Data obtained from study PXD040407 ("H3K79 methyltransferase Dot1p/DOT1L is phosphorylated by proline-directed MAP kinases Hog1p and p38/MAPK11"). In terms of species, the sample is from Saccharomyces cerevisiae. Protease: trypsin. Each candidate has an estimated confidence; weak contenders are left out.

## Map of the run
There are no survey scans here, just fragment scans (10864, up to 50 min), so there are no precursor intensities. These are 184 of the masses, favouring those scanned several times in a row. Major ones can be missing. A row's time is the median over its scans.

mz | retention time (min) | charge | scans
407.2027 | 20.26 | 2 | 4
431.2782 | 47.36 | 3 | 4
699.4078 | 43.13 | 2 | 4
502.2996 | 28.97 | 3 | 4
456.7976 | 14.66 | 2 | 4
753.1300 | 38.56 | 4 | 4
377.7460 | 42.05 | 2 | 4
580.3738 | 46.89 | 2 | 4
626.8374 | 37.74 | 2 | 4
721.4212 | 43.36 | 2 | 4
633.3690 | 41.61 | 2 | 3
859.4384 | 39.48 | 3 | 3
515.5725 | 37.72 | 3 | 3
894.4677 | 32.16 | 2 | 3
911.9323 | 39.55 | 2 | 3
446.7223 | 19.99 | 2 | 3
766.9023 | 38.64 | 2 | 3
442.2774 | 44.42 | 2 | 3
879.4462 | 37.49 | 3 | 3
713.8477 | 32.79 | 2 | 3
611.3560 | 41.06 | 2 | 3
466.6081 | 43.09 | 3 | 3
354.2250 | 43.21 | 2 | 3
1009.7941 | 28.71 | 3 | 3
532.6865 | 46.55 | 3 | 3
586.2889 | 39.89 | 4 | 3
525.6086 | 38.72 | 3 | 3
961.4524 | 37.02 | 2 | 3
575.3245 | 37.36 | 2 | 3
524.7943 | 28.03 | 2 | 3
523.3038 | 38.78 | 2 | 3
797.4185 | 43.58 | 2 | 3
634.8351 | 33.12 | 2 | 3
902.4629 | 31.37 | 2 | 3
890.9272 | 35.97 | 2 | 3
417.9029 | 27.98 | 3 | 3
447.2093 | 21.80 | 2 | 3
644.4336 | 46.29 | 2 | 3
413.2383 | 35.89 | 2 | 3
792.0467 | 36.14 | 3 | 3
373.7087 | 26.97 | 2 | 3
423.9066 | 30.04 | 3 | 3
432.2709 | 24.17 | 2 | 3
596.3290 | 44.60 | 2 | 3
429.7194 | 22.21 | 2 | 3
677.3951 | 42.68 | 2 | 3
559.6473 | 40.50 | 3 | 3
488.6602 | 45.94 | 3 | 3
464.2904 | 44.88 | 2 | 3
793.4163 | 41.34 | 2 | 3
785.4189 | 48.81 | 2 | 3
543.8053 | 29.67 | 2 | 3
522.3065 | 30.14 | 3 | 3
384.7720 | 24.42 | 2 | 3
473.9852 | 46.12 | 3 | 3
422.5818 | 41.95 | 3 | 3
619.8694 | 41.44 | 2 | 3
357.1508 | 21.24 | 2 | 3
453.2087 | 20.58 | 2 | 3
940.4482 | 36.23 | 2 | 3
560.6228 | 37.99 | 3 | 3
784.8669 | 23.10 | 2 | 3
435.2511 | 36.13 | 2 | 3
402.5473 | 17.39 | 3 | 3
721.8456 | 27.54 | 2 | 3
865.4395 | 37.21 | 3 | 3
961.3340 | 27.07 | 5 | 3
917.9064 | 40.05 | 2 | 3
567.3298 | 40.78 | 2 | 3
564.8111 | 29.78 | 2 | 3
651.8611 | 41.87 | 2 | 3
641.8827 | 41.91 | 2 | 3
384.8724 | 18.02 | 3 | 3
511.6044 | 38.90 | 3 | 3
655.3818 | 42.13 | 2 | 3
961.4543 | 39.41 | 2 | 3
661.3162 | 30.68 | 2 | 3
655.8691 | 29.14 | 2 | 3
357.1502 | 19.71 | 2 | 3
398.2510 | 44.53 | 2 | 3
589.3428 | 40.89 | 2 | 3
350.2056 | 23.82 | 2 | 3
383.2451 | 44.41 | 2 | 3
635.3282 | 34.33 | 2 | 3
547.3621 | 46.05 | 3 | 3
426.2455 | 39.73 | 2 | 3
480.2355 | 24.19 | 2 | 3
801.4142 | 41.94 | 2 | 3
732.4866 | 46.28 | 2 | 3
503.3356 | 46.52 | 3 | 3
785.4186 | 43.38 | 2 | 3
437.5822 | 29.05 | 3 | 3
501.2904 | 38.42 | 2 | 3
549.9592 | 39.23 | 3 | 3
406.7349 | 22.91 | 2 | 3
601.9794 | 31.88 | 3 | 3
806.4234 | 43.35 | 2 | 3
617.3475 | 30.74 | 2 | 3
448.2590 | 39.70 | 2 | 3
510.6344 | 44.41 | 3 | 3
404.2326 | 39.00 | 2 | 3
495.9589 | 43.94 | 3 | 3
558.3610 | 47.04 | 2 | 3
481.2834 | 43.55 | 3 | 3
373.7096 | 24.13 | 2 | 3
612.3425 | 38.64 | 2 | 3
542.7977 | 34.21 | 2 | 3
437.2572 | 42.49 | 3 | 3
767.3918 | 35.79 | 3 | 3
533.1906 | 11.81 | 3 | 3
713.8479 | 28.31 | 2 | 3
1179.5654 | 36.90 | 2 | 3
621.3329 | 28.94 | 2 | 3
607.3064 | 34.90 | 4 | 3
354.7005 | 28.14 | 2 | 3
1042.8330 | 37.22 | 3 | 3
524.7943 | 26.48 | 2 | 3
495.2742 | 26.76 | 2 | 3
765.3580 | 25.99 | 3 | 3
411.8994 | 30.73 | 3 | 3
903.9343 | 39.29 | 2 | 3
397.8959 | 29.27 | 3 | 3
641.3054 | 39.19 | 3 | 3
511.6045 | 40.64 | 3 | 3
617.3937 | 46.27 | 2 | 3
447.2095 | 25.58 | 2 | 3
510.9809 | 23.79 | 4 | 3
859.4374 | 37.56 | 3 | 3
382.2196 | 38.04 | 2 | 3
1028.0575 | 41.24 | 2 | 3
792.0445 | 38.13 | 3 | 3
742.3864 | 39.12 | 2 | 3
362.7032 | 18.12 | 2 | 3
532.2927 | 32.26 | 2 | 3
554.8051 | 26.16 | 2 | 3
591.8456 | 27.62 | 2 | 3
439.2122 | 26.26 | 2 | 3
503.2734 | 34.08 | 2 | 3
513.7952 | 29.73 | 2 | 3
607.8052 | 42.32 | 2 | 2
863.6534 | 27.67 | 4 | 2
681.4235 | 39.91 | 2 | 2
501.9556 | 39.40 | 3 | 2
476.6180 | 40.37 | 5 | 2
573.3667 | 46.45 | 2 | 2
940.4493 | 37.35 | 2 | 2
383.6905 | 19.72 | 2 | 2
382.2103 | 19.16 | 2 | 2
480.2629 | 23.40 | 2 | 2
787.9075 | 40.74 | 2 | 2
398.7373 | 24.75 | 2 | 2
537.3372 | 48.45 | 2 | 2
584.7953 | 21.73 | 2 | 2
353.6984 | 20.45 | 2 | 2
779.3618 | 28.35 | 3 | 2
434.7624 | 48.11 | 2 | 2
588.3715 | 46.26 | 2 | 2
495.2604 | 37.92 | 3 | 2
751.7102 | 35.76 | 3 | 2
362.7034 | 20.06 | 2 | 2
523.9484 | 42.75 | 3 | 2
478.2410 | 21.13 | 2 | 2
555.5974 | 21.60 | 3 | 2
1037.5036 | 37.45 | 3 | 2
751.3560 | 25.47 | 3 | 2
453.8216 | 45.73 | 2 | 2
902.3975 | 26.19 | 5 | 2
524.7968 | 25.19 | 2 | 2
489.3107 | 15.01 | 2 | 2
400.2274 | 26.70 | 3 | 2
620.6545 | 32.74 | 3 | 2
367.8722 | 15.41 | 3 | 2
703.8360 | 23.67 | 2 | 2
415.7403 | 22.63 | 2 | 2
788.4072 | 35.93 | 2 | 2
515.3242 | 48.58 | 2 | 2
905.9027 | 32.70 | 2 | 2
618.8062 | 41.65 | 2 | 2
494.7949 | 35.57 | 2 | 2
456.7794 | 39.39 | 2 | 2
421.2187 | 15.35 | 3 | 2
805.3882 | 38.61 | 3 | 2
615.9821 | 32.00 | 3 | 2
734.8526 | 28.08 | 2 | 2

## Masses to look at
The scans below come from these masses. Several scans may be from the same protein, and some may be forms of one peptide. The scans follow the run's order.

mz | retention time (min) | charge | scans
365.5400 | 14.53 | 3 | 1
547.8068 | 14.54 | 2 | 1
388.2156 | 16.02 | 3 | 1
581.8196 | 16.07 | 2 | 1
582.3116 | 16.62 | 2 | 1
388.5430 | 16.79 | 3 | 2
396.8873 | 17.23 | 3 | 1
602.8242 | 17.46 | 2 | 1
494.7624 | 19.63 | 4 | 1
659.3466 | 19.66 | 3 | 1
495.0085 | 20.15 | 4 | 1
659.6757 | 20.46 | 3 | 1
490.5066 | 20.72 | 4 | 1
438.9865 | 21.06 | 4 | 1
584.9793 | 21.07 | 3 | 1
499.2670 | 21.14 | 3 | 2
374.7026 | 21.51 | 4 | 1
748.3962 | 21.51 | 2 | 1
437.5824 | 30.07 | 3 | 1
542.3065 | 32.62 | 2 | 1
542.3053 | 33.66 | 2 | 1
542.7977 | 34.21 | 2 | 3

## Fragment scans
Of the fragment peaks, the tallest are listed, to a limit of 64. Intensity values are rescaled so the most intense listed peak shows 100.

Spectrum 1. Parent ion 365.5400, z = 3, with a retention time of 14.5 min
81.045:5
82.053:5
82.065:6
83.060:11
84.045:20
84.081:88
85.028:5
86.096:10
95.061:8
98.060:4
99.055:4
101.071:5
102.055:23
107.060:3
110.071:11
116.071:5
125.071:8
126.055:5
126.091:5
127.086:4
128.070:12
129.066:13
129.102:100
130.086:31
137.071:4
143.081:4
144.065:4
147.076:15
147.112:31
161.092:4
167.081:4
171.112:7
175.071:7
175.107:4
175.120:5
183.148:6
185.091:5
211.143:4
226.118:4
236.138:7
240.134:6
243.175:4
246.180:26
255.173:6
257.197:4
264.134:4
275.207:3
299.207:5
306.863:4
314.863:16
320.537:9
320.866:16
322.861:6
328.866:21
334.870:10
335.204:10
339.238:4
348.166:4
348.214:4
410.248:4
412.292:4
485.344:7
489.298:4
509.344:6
Match: SSTTTKKDVK [99%]
Explained peaks:
147.112: y1
246.180: y2
489.298: y4
410.248: y7++
175.071: b2
129.102: y1-H2O
130.086: y1-NH3
147.076: a2
84.081: imm K-NH3

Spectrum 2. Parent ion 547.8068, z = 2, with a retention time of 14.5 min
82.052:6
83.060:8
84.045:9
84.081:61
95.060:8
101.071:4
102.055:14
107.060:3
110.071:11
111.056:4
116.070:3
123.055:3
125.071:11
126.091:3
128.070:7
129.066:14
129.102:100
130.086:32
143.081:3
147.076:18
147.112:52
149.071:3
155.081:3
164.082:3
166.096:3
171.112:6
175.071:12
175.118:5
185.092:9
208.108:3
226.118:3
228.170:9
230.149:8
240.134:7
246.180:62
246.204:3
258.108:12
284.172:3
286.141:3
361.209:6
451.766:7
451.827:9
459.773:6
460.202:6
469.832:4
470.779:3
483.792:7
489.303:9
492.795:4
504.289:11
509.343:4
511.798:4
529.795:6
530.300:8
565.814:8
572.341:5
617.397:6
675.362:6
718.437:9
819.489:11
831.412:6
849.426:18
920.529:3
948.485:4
Same neutral mass as scan 1, in a different charge state and at about the same time. Recurring here: that scan's b2, y1, y2 and y4.
Match: SSTTTKKDVK [99%]
Explained peaks:
147.112: y1
246.180: y2
361.209: y3
489.303: y4
617.397: y5
718.437: y6
819.489: y7
920.529: y8
504.289: y9++
175.071: b2
849.426: b8
948.485: b9
129.102: y1-H2O
130.086: y1-NH3
228.170: y2-H2O
451.766: y8-H2O++
258.108: b3-H2O
460.202: b5-H2O
831.412: b8-H2O
147.076: a2
230.149: int. TK
84.081: imm K-NH3

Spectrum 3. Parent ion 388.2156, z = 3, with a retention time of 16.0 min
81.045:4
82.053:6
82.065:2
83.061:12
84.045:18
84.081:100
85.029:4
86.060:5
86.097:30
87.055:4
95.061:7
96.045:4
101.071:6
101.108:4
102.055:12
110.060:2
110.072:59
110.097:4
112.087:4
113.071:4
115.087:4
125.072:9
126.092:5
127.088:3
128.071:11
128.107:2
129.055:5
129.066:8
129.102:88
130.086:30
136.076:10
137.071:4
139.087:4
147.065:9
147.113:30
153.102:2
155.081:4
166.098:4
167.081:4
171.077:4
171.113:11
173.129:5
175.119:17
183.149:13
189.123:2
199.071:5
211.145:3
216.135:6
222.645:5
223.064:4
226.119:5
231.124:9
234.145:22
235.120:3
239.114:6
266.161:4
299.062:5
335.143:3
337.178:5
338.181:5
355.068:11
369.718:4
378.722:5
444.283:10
Match: TNHKHTPISK [90%]
Explained peaks:
147.113: y1
234.145: y2
444.283: y4
222.645: y4++
129.102: y1-H2O
130.086: y1-NH3
216.135: y2-H2O
199.071: b2-NH3
335.143: b3-H2O
84.081: imm K-NH3
86.097: imm L/I
87.055: imm N
101.108: imm K
110.072: imm H

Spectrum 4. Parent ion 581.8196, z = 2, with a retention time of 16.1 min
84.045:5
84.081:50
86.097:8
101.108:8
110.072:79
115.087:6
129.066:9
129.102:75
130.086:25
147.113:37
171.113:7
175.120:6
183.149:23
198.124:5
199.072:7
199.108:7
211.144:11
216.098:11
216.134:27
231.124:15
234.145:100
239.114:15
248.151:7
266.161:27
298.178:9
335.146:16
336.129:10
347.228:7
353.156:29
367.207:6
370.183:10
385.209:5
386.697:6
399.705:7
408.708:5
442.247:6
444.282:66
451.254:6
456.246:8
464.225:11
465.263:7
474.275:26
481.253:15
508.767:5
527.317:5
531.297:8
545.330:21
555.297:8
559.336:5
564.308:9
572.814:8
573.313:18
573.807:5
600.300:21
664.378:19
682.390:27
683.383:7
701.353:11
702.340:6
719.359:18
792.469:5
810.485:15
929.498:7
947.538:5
The same neutral mass as scan 3, at another charge and at about the same time. Recurring here: scan 3's y1, y2 and y4.
Match: TNHKHTPISK [99%]
Explained peaks:
147.113: y1
234.145: y2
347.228: y3
444.282: y4
545.330: y5
682.390: y6
810.485: y7
947.538: y8
474.275: y8++
531.297: y9++
216.098: b2
353.156: b3
481.253: b4
719.359: b6
408.708: b7++
929.498: b8
508.767: b9++
129.102: y1-H2O
130.086: y1-NH3
216.134: y2-H2O
527.317: y5-H2O
664.378: y6-H2O
792.469: y7-H2O
199.072: b2-NH3
335.146: b3-H2O
336.129: b3-NH3
464.225: b4-NH3
600.300: b5-H2O
701.353: b6-H2O
702.340: b6-NH3
399.705: b7-H2O++
456.246: b8-H2O++
572.814: p-H2O++
573.313: p-NH3++
171.113: int. TP-CO
183.149: int. PI-CO
199.108: int. TP
211.144: int. PI
239.114: int. HT
266.161: int. HK
298.178: int. PIS
367.207: int. KHT
84.081: imm K-NH3
86.097: imm L/I
101.108: imm K
110.072: imm H

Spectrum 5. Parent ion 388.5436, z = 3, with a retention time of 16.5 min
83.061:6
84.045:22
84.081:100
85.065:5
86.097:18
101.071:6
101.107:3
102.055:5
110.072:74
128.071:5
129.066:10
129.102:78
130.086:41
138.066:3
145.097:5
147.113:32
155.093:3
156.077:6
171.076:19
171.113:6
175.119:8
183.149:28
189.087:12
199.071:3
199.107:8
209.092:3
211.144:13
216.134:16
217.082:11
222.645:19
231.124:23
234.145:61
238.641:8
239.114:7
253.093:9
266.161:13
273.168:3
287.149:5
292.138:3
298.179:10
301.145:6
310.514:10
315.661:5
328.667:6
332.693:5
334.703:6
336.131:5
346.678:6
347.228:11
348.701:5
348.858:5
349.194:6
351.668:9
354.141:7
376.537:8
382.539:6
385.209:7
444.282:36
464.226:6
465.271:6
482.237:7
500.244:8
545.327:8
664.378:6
Relative to scan 3, the neutral mass is about 0.98 Da heavier. The peaks in common include that scan's y1, y2, y4 and y4++.
Match: TN[Deamidated]HKHTPISK [98%]
Explained peaks:
147.113: y1
234.145: y2
347.228: y3
444.282: y4
222.645: y4++
545.327: y5
273.168: y5++
217.082: b2
354.141: b3
482.237: b4
129.102: y1-H2O
130.086: y1-NH3
216.134: y2-H2O
664.378: y6-H2O
332.693: y6-H2O++
465.271: y8-H2O++
199.071: b2-H2O
336.131: b3-H2O
464.226: b4-H2O
301.145: b5-H2O++
351.668: b6-H2O++
189.087: a2
382.539: p-H2O+++
171.113: int. TP-CO
183.149: int. PI-CO
199.107: int. TP
211.144: int. PI
239.114: int. HT
253.093: int. N[Deamidated]H
266.161: int. HK
298.179: int. PIS
84.081: imm K-NH3
86.097: imm L/I
101.107: imm K
110.072: imm H

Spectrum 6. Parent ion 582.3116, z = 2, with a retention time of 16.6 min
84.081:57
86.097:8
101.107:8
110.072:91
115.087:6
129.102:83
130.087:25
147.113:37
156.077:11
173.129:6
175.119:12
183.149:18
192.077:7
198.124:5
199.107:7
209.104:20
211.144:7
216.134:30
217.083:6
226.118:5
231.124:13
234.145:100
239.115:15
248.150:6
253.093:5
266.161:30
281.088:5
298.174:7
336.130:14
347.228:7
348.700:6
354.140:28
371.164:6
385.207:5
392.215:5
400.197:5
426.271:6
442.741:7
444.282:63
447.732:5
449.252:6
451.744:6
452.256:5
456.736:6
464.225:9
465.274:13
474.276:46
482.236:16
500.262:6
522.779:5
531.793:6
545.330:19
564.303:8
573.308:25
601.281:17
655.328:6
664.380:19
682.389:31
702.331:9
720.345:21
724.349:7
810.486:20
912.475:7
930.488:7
Same neutral mass as scan 5, in a different charge state and at about the same time. Recurring here: scan 5's b2, b3, b4, y1, y2, y3, y4 and y5.
Match: TN[Deamidated]HKHTPISK [99%]
Explained peaks:
147.113: y1
234.145: y2
347.228: y3
444.282: y4
545.330: y5
682.389: y6
810.486: y7
474.276: y8++
531.793: y9++
217.083: b2
354.140: b3
482.236: b4
720.345: b6
930.488: b8
129.102: y1-H2O
130.087: y1-NH3
216.134: y2-H2O
426.271: y4-H2O
664.380: y6-H2O
465.274: y8-H2O++
522.779: y9-H2O++
336.130: b3-H2O
464.225: b4-H2O
601.281: b5-H2O
702.331: b6-H2O
400.197: b7-H2O++
912.475: b8-H2O
456.736: b8-H2O++
573.308: p-H2O++
183.149: int. PI-CO
199.107: int. TP
211.144: int. PI
239.115: int. HT
253.093: int. N[Deamidated]H
266.161: int. HK
298.174: int. PIS
449.252: int. HTPI
84.081: imm K-NH3
86.097: imm L/I
101.107: imm K
110.072: imm H

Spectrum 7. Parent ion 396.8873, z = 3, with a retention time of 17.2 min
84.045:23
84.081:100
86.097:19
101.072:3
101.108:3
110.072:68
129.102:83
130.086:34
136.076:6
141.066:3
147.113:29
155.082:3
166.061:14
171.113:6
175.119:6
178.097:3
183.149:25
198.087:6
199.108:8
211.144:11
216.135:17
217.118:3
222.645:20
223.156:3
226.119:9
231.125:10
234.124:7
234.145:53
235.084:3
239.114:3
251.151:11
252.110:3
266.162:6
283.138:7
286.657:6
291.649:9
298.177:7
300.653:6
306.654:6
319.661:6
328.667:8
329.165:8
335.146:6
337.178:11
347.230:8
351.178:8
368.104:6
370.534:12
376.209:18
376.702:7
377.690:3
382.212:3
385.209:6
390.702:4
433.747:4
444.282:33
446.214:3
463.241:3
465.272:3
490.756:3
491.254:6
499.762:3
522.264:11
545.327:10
Against scan 3, this peptide measures about 26.02 Da heavier. The peaks in common include that scan's y1, y2, y4 and y4++.
Match: [Delta:H(2)C(2)]-TNHKHTPISK [65%]
Explained peaks:
147.113: y1
234.145: y2
347.230: y3
444.282: y4
222.645: y4++
545.327: y5
129.102: y1-H2O
130.086: y1-NH3
216.135: y2-H2O
217.118: y2-NH3
465.272: y8-H2O++
351.178: a3
298.177: int. PIS
84.081: imm K-NH3
86.097: imm L/I
101.108: imm K
110.072: imm H

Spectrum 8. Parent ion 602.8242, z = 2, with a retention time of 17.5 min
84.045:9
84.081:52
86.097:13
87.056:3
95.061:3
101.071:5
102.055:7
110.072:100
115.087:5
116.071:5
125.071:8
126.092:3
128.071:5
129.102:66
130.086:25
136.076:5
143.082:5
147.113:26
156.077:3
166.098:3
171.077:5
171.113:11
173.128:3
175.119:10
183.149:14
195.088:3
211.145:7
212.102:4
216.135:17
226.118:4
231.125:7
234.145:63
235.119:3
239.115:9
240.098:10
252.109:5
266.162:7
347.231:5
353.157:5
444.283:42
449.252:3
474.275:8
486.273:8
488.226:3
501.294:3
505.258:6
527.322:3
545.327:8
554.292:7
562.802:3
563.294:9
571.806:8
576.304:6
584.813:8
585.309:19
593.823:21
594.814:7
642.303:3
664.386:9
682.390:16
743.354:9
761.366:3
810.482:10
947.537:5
Relative to scan 3, this peptide measures about 42.01 Da heavier. Shared peaks include that scan's y1, y2 and y4.
Match: [Acetyl]-TNHKHTPISK [85%]
Explained peaks:
147.113: y1
234.145: y2
347.231: y3
444.283: y4
545.327: y5
682.390: y6
810.482: y7
947.537: y8
474.275: y8++
761.366: b6
129.102: y1-H2O
130.086: y1-NH3
216.135: y2-H2O
527.322: y5-H2O
664.386: y6-H2O
240.098: b2-H2O
505.258: b4-H2O
642.303: b5-H2O
743.354: b6-H2O
116.071: a1
593.823: p-H2O++
183.149: int. PI-CO
211.145: int. PI
239.115: int. HT
252.109: int. NH
266.162: int. HK
449.252: int. HTPI
84.081: imm K-NH3
86.097: imm L/I
87.056: imm N
110.072: imm H

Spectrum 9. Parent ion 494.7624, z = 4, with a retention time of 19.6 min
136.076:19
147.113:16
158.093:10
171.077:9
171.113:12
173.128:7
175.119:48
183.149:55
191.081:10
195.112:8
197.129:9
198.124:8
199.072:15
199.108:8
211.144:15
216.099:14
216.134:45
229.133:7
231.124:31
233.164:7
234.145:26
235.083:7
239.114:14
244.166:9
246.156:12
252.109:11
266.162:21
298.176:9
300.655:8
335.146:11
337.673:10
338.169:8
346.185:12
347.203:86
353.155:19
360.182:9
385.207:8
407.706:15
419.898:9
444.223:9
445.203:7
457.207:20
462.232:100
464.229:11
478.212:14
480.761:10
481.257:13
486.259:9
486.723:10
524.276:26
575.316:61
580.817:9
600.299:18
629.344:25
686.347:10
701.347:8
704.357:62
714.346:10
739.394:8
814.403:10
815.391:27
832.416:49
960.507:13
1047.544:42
Compared with scan 3, the neutral mass is about 813.40 Da heavier. Shifted by that mass, divided by the ion's charge: scan 3's y1 to 960.507 (y8 here), y2 to 1047.544 (y9 here), y4++ to 629.344 (y11++ here).
Match: TNHKHTPISKQEIDTAR [99%]
Explained peaks:
175.119: y1
246.156: y2
347.203: y3
462.232: y4
575.316: y5
704.357: y6
832.416: y7
960.507: y8
480.761: y8++
1047.544: y9
524.276: y9++
580.817: y10++
629.344: y11++
419.898: y11+++
216.099: b2
353.155: b3
481.257: b4
360.182: b6++
158.093: y1-NH3
444.223: y4-H2O
445.203: y4-NH3
686.347: y6-H2O
814.403: y7-H2O
815.391: y7-NH3
407.706: y7-H2O++
739.394: y13-H2O++
199.072: b2-NH3
335.146: b3-H2O
464.229: b4-NH3
600.299: b5-H2O
300.655: b5-H2O++
701.347: b6-H2O
171.113: int. TP-CO
183.149: int. PI-CO
198.124: int. SK-H2O
199.108: int. TP
211.144: int. PI
216.134: int. SK
239.114: int. HT
252.109: int. NH
266.162: int. HK
298.176: int. PIS

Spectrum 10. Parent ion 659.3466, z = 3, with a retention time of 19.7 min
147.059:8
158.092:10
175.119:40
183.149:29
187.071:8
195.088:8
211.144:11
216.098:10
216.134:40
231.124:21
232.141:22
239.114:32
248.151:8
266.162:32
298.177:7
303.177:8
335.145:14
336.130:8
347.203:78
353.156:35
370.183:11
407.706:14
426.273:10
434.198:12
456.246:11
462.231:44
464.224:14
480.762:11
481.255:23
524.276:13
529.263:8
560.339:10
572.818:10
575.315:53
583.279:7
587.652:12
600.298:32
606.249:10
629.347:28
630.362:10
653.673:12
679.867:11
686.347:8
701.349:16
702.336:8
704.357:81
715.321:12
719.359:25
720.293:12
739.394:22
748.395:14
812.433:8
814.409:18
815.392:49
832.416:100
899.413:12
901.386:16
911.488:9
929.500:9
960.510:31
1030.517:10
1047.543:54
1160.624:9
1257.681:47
Same neutral mass as scan 9, in a different charge state and at about the same time. The peaks in common include that scan's y5, y6, y7, y8, y8++, y9, y9++ and y11++.
Match: TNHKHTPISKQEIDTAR [99%]
Explained peaks:
175.119: y1
347.203: y3
462.231: y4
575.315: y5
704.357: y6
832.416: y7
960.510: y8
480.762: y8++
1047.543: y9
524.276: y9++
1160.624: y10
1257.681: y11
629.347: y11++
679.867: y12++
748.395: y13++
587.652: y15+++
216.098: b2
353.156: b3
481.255: b4
719.359: b6
929.500: b8
572.818: b10++
158.092: y1-NH3
686.347: y6-H2O
814.409: y7-H2O
815.392: y7-NH3
407.706: y7-H2O++
1030.517: y9-NH3
739.394: y13-H2O++
335.145: b3-H2O
336.130: b3-NH3
464.224: b4-NH3
600.298: b5-H2O
701.349: b6-H2O
702.336: b6-NH3
911.488: b8-H2O
456.246: b8-H2O++
653.673: p-NH3+++
183.149: int. PI-CO
211.144: int. PI
216.134: int. SK
239.114: int. HT
266.162: int. HK
298.177: int. PIS
426.273: int. PISK

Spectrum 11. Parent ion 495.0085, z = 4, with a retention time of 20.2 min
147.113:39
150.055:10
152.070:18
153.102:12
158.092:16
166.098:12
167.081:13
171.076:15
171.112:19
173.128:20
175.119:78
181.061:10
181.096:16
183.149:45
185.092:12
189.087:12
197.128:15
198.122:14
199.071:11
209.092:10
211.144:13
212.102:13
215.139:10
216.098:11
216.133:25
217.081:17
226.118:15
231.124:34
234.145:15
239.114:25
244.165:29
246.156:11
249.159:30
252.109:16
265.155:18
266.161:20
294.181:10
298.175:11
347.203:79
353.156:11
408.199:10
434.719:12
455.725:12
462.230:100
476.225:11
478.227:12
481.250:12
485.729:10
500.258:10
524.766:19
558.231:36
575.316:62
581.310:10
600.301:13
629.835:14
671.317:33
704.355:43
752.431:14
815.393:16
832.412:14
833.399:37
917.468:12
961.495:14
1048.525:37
Compared with scan 9, this peptide measures about 0.98 Da heavier. Recurring here: scan 9's b3, b4, y1, y2, y3, y4, y5 and y6. Shifted by that mass, divided by the ion's charge: that scan's y7 to 833.399, y8 to 961.495, y9 to 1048.525, y9++ to 524.766, y10++ to 581.310.
Match: TNHKHTPISKQ[Deamidated]EIDTAR [99%]
Explained peaks:
175.119: y1
246.156: y2
347.203: y3
462.230: y4
575.316: y5
704.355: y6
833.399: y7
961.495: y8
1048.525: y9
524.766: y9++
581.310: y10++
629.835: y11++
216.098: b2
353.156: b3
481.250: b4
158.092: y1-NH3
815.393: y7-H2O
408.199: y7-H2O++
199.071: b2-NH3
600.301: b5-H2O
500.258: b9-NH3++
183.149: int. PI-CO
189.087: int. DT-CO
198.122: int. SK-H2O
211.144: int. PI
216.133: int. SK
217.081: int. DT
239.114: int. HT
252.109: int. NH
266.161: int. HK
298.175: int. PIS

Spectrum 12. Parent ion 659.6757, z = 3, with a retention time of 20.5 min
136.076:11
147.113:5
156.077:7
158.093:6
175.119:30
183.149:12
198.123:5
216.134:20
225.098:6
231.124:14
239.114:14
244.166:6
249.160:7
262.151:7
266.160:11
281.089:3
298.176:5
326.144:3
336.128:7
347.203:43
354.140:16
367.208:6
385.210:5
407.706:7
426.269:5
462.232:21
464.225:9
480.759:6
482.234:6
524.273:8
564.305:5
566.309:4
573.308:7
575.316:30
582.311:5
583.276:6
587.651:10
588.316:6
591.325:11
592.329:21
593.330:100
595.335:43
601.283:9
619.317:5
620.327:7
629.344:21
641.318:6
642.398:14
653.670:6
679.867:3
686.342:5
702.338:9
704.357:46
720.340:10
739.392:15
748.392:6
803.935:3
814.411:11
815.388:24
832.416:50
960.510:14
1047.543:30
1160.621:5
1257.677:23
The same neutral mass as scan 11, in a different charge state and at about the same time. A modification may sit on another residue here, which would move the fragments between the two sites. Recurring here: that scan's y1, y3, y4, y5 and y6.
Match: TN[Deamidated]HKHTPISKQEIDTAR [95%]
Explained peaks:
175.119: y1
347.203: y3
462.232: y4
575.316: y5
704.357: y6
832.416: y7
960.510: y8
480.759: y8++
1047.543: y9
524.273: y9++
1160.621: y10
1257.677: y11
629.344: y11++
679.867: y12++
748.392: y13++
587.651: y15+++
354.140: b3
482.234: b4
720.340: b6
573.308: b10++
158.093: y1-NH3
686.342: y6-H2O
814.411: y7-H2O
815.388: y7-NH3
407.706: y7-H2O++
739.392: y13-H2O++
803.935: y14-NH3++
336.128: b3-H2O
464.225: b4-H2O
601.283: b5-H2O
702.338: b6-H2O
564.305: b10-H2O++
326.144: a3
653.670: p-H2O+++
198.123: int. SK-H2O
216.134: int. SK
239.114: int. HT
266.160: int. HK
298.176: int. PIS
367.208: int. KHT
426.269: int. PISK

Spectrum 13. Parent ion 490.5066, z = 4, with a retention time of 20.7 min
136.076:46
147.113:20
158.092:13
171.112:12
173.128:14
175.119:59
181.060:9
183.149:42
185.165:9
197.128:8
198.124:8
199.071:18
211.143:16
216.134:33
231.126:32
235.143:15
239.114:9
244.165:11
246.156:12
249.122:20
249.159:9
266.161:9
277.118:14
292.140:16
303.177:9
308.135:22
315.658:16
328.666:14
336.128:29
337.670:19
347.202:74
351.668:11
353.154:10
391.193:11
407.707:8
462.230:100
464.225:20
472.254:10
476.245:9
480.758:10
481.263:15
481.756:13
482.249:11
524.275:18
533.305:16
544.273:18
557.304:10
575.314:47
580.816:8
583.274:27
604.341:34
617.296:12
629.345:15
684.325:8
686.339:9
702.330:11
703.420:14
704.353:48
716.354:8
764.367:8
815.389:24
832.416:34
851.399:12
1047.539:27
Compared with scan 10, this peptide measures about 17.02 Da lighter. The peaks in common include that scan's y4, y5, y6, y7, y8++, y9, y9++ and y11++. Shifted by that mass: that scan's b3 to 336.128, b4 to 464.225, b6 to 702.330.
Match: TN[Ammonia-loss]HKHTPISKQEIDTAR [70%]
Explained peaks:
175.119: y1
246.156: y2
347.202: y3
462.230: y4
575.314: y5
704.353: y6
832.416: y7
480.758: y8++
1047.539: y9
524.275: y9++
580.816: y10++
629.345: y11++
199.071: b2
336.128: b3
464.225: b4
702.330: b6
351.668: b6++
158.092: y1-NH3
557.304: y5-H2O
686.339: y6-H2O
815.389: y7-NH3
407.707: y7-H2O++
181.060: b2-H2O
583.274: b5-H2O
292.140: b5-H2O++
684.325: b6-H2O
391.193: b7-H2O++
308.135: a3
183.149: int. PI-CO
198.124: int. SK-H2O
211.143: int. PI
216.134: int. SK
239.114: int. HT
266.161: int. HK

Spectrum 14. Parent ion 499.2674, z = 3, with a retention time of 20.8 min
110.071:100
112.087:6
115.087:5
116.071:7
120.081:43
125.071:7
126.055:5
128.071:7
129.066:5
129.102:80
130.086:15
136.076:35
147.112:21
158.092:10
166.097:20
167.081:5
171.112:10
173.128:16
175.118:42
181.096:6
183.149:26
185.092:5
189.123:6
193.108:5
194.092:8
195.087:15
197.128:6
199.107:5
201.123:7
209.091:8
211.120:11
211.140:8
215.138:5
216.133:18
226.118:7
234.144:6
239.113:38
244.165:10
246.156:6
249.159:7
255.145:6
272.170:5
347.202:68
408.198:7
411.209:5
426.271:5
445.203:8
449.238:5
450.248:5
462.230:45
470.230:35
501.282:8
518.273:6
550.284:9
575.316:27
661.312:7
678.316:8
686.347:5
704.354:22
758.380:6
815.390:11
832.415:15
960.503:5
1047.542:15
Relative to scan 10, this peptide measures about 480.24 Da lighter. Recurring here: scan 10's y1, y3, y4, y5, y6, y7, y8 and y9.
Match: HTPISKQEIDTAR [99%]
Explained peaks:
175.118: y1
246.156: y2
347.202: y3
462.230: y4
575.316: y5
704.354: y6
832.415: y7
960.503: y8
1047.542: y9
239.113: b2
158.092: y1-NH3
445.203: y4-NH3
686.347: y6-H2O
815.390: y7-NH3
408.198: y7-NH3++
518.273: b5-H2O
211.120: a2
171.112: int. TP-CO
173.128: int. IS-CO
181.096: int. TP-H2O
199.107: int. TP
201.123: int. IS
216.133: int. SK
426.271: int. PISK
110.071: imm H
112.087: imm R-NH3

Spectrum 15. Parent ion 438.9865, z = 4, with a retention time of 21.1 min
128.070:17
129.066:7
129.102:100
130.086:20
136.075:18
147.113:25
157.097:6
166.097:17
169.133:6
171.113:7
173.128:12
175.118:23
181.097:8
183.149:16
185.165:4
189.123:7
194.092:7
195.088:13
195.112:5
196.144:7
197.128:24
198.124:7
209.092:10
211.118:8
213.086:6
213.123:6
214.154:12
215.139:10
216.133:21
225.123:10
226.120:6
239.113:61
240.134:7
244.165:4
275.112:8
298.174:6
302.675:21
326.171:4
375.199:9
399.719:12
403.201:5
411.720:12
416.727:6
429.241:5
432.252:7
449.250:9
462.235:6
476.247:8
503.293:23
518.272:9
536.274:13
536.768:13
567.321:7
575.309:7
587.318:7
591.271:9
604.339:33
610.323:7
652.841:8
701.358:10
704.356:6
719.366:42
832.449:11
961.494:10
Compared with scan 14, the neutral mass is about 257.14 Da heavier. Recurring here: scan 14's b2. Shifted by that mass: that scan's y1 to 432.252 (y3 here), y2 to 503.293 (y4 here), y3 to 604.339 (y5 here), y4 to 719.366 (y6 here), y5 to 832.449 (y7 here).
Match: HTPISKQEIDTAREK [99%]
Explained peaks:
147.113: y1
432.252: y3
503.293: y4
604.339: y5
302.675: y5++
719.366: y6
832.449: y7
416.727: y7++
961.494: y8
652.841: y11++
239.113: b2
449.250: b4
129.102: y1-H2O
130.086: y1-NH3
587.318: y5-NH3
701.358: y6-H2O
536.768: y9-NH3++
518.272: b5-H2O
211.118: a2
198.124: int. SK-H2O
216.133: int. SK
298.174: int. PIS

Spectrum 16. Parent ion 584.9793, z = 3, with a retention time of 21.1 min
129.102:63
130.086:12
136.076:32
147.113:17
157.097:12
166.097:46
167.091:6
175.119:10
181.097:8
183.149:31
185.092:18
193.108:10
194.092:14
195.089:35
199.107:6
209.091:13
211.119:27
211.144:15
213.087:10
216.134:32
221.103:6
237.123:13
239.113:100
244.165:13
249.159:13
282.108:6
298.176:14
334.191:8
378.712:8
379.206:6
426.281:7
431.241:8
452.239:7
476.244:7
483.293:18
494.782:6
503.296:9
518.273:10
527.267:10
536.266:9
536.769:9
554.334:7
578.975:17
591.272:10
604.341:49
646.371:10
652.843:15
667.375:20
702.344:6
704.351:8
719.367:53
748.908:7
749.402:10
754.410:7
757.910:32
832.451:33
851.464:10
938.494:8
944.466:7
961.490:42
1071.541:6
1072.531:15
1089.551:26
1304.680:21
Same neutral mass as scan 15, in a different charge state and at about the same time. Shared peaks include that scan's b2, y1, y4, y5, y6, y7, y8 and y11++.
Match: HTPISKQEIDTAREK [99%]
Explained peaks:
147.113: y1
503.296: y4
604.341: y5
719.367: y6
832.451: y7
961.490: y8
1089.551: y9
1304.680: y11
652.843: y11++
757.910: y13++
239.113: b2
129.102: y1-H2O
130.086: y1-NH3
702.344: y6-NH3
944.466: y8-NH3
1071.541: y9-H2O
1072.531: y9-NH3
536.769: y9-NH3++
748.908: y13-H2O++
749.402: y13-NH3++
221.103: b2-H2O
431.241: b4-H2O
518.273: b5-H2O
646.371: b6-H2O
452.239: b8-H2O++
211.119: a2
578.975: p-H2O+++
181.097: int. TP-H2O
183.149: int. PI-CO
199.107: int. TP
211.144: int. PI
216.134: int. SK
298.176: int. PIS

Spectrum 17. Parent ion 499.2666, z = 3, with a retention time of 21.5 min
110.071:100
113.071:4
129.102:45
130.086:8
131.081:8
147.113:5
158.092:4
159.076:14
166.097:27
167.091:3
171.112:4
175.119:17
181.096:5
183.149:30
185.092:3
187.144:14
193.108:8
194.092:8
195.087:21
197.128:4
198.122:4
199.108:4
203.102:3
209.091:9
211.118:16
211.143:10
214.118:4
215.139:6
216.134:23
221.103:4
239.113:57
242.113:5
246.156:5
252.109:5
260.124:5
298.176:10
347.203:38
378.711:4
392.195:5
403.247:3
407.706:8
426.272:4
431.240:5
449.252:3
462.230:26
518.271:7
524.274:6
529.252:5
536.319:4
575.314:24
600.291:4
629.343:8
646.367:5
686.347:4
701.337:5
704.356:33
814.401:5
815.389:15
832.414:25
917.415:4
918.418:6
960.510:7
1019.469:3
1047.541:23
Same precursor as scan 14. The peaks in common include that scan's y2, y3, y4, y5, y6, y7, y8 and y9.
Match: HTPISKQEIDTAR [99%]
Explained peaks:
175.119: y1
246.156: y2
347.203: y3
462.230: y4
575.314: y5
704.356: y6
832.414: y7
960.510: y8
1047.541: y9
524.274: y9++
629.343: y11++
239.113: b2
449.252: b4
158.092: y1-NH3
686.347: y6-H2O
814.401: y7-H2O
815.389: y7-NH3
407.706: y7-H2O++
221.103: b2-H2O
431.240: b4-H2O
518.271: b5-H2O
646.367: b6-H2O
211.118: a2
171.112: int. TP-CO
181.096: int. TP-H2O
183.149: int. PI-CO
198.122: int. SK-H2O
199.108: int. TP
211.143: int. PI
216.134: int. SK
298.176: int. PIS
426.272: int. PISK
110.071: imm H

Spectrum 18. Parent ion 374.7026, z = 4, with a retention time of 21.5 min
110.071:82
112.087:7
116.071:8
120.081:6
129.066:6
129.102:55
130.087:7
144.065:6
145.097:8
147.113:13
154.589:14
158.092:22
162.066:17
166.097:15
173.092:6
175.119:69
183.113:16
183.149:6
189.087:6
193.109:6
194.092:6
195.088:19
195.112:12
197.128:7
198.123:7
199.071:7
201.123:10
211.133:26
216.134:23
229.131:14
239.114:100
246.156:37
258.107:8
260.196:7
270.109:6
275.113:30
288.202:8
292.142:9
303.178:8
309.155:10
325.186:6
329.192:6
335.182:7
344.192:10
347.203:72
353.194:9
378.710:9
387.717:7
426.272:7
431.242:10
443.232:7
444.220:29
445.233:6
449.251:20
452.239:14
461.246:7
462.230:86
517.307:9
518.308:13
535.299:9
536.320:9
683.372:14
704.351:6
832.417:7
The same neutral mass as scan 14, at another charge. The peaks in common include that scan's b2, y1, y2, y3, y4, y6 and y7.
Match: HTPISKQEIDTAR [99%]
Explained peaks:
175.119: y1
246.156: y2
347.203: y3
462.230: y4
704.351: y6
832.417: y7
239.114: b2
449.251: b4
461.246: b8++
158.092: y1-NH3
229.131: y2-NH3
329.192: y3-H2O
444.220: y4-H2O
431.242: b4-H2O
387.717: b7-H2O++
452.239: b8-H2O++
145.097: int. TA-CO
173.092: int. TA
183.113: int. IS-H2O
198.123: int. SK-H2O
201.123: int. IS
216.134: int. SK
258.107: int. QE
344.192: int. SKQ
426.272: int. PISK
683.372: int. PISKQE
110.071: imm H
112.087: imm R-NH3

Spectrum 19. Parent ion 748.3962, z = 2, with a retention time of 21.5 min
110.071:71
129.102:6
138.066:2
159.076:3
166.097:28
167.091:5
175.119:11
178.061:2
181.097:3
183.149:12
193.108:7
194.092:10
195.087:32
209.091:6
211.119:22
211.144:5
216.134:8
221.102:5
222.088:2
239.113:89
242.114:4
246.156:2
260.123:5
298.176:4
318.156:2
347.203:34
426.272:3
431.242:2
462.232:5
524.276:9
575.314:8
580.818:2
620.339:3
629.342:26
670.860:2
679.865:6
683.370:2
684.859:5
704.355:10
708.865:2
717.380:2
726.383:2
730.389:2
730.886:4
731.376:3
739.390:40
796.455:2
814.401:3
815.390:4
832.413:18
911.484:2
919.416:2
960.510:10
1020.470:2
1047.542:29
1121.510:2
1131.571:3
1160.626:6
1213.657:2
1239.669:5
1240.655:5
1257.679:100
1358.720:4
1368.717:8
The same neutral mass as scan 17, in a different charge state and at about the same time. Shared peaks include that scan's y4, y5, y6, y7, y8, y9, y9++ and y11++.
Match: HTPISKQEIDTAR [99%]
Explained peaks:
175.119: y1
246.156: y2
347.203: y3
462.232: y4
575.314: y5
704.355: y6
832.413: y7
960.510: y8
1047.542: y9
524.276: y9++
1160.626: y10
580.818: y10++
1257.679: y11
629.342: y11++
1358.720: y12
679.865: y12++
239.113: b2
814.401: y7-H2O
815.390: y7-NH3
1239.669: y11-H2O
1240.655: y11-NH3
620.339: y11-H2O++
670.860: y12-H2O++
221.102: b2-H2O
318.156: b3-H2O
431.242: b4-H2O
1131.571: b10-H2O
211.119: a2
739.390: p-H2O++
183.149: int. PI-CO
211.144: int. PI
216.134: int. SK
298.176: int. PIS
426.272: int. PISK
683.370: int. PISKQE
110.071: imm H

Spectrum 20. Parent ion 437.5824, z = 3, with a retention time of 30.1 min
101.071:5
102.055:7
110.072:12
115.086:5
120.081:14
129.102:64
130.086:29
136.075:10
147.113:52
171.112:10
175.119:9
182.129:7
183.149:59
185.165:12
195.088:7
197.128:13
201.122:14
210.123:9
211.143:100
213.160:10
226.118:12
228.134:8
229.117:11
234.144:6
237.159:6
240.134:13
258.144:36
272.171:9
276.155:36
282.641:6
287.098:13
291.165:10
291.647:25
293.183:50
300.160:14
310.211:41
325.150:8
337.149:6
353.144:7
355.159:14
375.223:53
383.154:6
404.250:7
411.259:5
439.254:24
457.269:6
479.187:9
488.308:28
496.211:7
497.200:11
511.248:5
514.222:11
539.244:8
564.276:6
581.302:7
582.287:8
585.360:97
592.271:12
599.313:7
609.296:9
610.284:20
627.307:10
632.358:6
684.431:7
Match: [Acetyl]-GKDNGLVPLVEK [85%]
Explained peaks:
147.113: y1
276.155: y2
375.223: y3
488.308: y4
585.360: y5
293.183: y5++
684.431: y6
228.134: b2
514.222: b5
627.307: b6
129.102: y1-H2O
130.086: y1-NH3
258.144: y2-H2O
210.123: b2-H2O
325.150: b3-H2O
496.211: b5-H2O
497.200: b5-NH3
609.296: b6-H2O
610.284: b6-NH3
599.313: a6
171.112: int. GL
183.149: int. PL-CO
185.165: int. LV-CO
197.128: int. VP
201.122: int. VE-CO
211.143: int. PL
213.160: int. LV
229.117: int. VE
287.098: int. DNG
310.211: int. LVP
439.254: int. PLVE
102.055: imm E

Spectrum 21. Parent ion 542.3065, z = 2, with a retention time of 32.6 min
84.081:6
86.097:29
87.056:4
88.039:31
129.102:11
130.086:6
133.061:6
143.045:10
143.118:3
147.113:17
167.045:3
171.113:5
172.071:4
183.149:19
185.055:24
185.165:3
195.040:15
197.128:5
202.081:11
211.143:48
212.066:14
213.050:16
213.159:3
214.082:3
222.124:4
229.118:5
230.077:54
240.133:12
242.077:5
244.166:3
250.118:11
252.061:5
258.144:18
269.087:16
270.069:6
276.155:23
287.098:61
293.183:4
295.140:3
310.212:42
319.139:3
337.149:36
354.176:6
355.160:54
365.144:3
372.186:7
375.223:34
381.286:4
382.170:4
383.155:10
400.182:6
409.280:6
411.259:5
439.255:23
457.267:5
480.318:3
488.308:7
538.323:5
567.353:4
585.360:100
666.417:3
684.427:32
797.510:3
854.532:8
Compared with scan 20, this peptide measures about 227.13 Da lighter. The peaks in common include that scan's y1, y2, y3, y4, y5, y5++ and y6. Moved by the same mass: that scan's b5 to 287.098 (b3 here), b6 to 400.182 (b4 here).
Match: DNGLVPLVEK [99%]
Explained peaks:
147.113: y1
276.155: y2
375.223: y3
488.308: y4
585.360: y5
293.183: y5++
684.427: y6
797.510: y7
854.532: y8
230.077: b2
287.098: b3
400.182: b4
129.102: y1-H2O
130.086: y1-NH3
258.144: y2-H2O
567.353: y5-H2O
666.417: y6-H2O
212.066: b2-H2O
213.050: b2-NH3
269.087: b3-H2O
270.069: b3-NH3
382.170: b4-H2O
383.155: b4-NH3
88.039: a1
202.081: a2
372.186: a4
143.118: int. GL-CO
171.113: int. GL
172.071: int. NG
183.149: int. PL-CO
185.165: int. LV-CO
197.128: int. VP
211.143: int. PL
213.159: int. LV
229.118: int. VE
310.212: int. LVP
409.280: int. VPLV
439.255: int. PLVE
84.081: imm K-NH3
86.097: imm L/I
87.056: imm N

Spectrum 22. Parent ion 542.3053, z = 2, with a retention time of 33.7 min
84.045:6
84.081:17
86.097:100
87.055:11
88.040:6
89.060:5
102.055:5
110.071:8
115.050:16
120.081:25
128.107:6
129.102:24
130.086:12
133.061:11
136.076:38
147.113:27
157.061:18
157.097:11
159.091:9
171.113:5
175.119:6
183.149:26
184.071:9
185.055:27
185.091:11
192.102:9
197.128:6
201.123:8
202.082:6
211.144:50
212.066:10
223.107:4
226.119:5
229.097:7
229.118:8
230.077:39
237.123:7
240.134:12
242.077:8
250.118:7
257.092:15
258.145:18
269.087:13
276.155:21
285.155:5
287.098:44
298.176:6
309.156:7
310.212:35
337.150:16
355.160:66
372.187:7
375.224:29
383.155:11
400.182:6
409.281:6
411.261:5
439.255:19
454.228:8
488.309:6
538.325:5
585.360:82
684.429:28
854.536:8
Same precursor as scan 21. Recurring here: that scan's b4, y1, y2, y3, y4, y5, y6 and y8.
Match: DNGLVPLVEK [99%]
Explained peaks:
147.113: y1
276.155: y2
375.224: y3
488.309: y4
585.360: y5
684.429: y6
854.536: y8
230.077: b2
287.098: b3
400.182: b4
129.102: y1-H2O
130.086: y1-NH3
258.145: y2-H2O
212.066: b2-H2O
269.087: b3-H2O
383.155: b4-NH3
88.040: a1
202.082: a2
372.187: a4
171.113: int. GL
183.149: int. PL-CO
197.128: int. VP
201.123: int. VE-CO
211.144: int. PL
229.118: int. VE
285.155: int. NGL
310.212: int. LVP
409.281: int. VPLV
439.255: int. PLVE
84.045: imm E-H2O
84.081: imm K-NH3
86.097: imm L/I
87.055: imm N
102.055: imm E

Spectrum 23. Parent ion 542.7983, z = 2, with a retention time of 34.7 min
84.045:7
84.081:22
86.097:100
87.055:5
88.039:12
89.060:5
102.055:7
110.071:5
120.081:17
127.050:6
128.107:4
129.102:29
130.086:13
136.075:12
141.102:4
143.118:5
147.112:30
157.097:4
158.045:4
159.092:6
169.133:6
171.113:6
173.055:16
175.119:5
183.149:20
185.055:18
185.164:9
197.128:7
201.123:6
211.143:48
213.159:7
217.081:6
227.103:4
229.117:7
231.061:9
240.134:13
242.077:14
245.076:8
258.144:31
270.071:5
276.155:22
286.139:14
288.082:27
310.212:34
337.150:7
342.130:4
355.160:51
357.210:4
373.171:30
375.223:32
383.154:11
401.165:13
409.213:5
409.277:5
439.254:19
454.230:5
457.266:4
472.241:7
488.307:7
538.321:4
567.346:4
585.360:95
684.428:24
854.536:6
Compared with scan 21, the neutral mass is about 0.98 Da heavier. The peaks in common include scan 21's y1, y2, y3, y4, y5, y6 and y8. Moved by the same mass: scan 21's b2 to 231.061, b3 to 288.082, b4 to 401.165.
Match: DN[Deamidated]GLVPLVEK [99%]
Explained peaks:
147.112: y1
276.155: y2
375.223: y3
488.307: y4
585.360: y5
684.428: y6
854.536: y8
231.061: b2
288.082: b3
401.165: b4
129.102: y1-H2O
130.086: y1-NH3
258.144: y2-H2O
357.210: y3-H2O
567.346: y5-H2O
270.071: b3-H2O
383.154: b4-H2O
88.039: a1
373.171: a4
143.118: int. GL-CO
169.133: int. VP-CO
171.113: int. GL
173.055: int. N[Deamidated]G
183.149: int. PL-CO
185.164: int. LV-CO
197.128: int. VP
201.123: int. VE-CO
211.143: int. PL
213.159: int. LV
229.117: int. VE
286.139: int. N[Deamidated]GL
310.212: int. LVP
409.277: int. VPLV
439.254: int. PLVE
84.045: imm E-H2O
84.081: imm K-NH3
86.097: imm L/I
102.055: imm E

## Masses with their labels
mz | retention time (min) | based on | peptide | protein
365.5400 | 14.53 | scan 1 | SSTTTKKDVK | DOT1
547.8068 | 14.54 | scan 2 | SSTTTKKDVK | DOT1
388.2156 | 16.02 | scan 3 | TNHKHTPISK | DOT1
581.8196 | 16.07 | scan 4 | TNHKHTPISK | DOT1
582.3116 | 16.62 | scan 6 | TN[Deamidated]HKHTPISK | DOT1
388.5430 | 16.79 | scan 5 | TN[Deamidated]HKHTPISK | DOT1
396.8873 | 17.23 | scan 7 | [Delta:H(2)C(2)]-TNHKHTPISK (uncertain) | DOT1, if the peptide is right
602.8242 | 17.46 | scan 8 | [Acetyl]-TNHKHTPISK | DOT1
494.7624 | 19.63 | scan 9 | TNHKHTPISKQEIDTAR | DOT1
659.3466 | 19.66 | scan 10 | TNHKHTPISKQEIDTAR | DOT1
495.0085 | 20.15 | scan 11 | TNHKHTPISKQ[Deamidated]EIDTAR | DOT1
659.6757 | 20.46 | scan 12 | TN[Deamidated]HKHTPISKQEIDTAR | DOT1
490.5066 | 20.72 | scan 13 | TN[Ammonia-loss]HKHTPISKQEIDTAR (uncertain) | DOT1, if the peptide is right
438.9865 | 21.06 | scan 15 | HTPISKQEIDTAREK | DOT1
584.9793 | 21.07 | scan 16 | HTPISKQEIDTAREK | DOT1
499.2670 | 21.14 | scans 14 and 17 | HTPISKQEIDTAR | DOT1
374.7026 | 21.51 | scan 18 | HTPISKQEIDTAR | DOT1
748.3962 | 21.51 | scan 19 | HTPISKQEIDTAR | DOT1
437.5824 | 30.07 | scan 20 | [Acetyl]-GKDNGLVPLVEK | DOT1
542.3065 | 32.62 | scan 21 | DNGLVPLVEK | DOT1
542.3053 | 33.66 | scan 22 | DNGLVPLVEK | DOT1
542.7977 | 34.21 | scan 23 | DN[Deamidated]GLVPLVEK | DOT1

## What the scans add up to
- Scans 1, 2, 3, 4, 5, 6, 8, 9, 10, 11, 12, 14, 15, 16, 17, 18, 19, 20, 21, 22 and 23: 7 peptides of Histone-lysine N-methyltransferase, H3 lysine-79 specific (DOT1, Q04089). These scans cover residues 88-99, 117-126 and 140-158 of its 582 residues. Scans 7 and 13 may belong here too.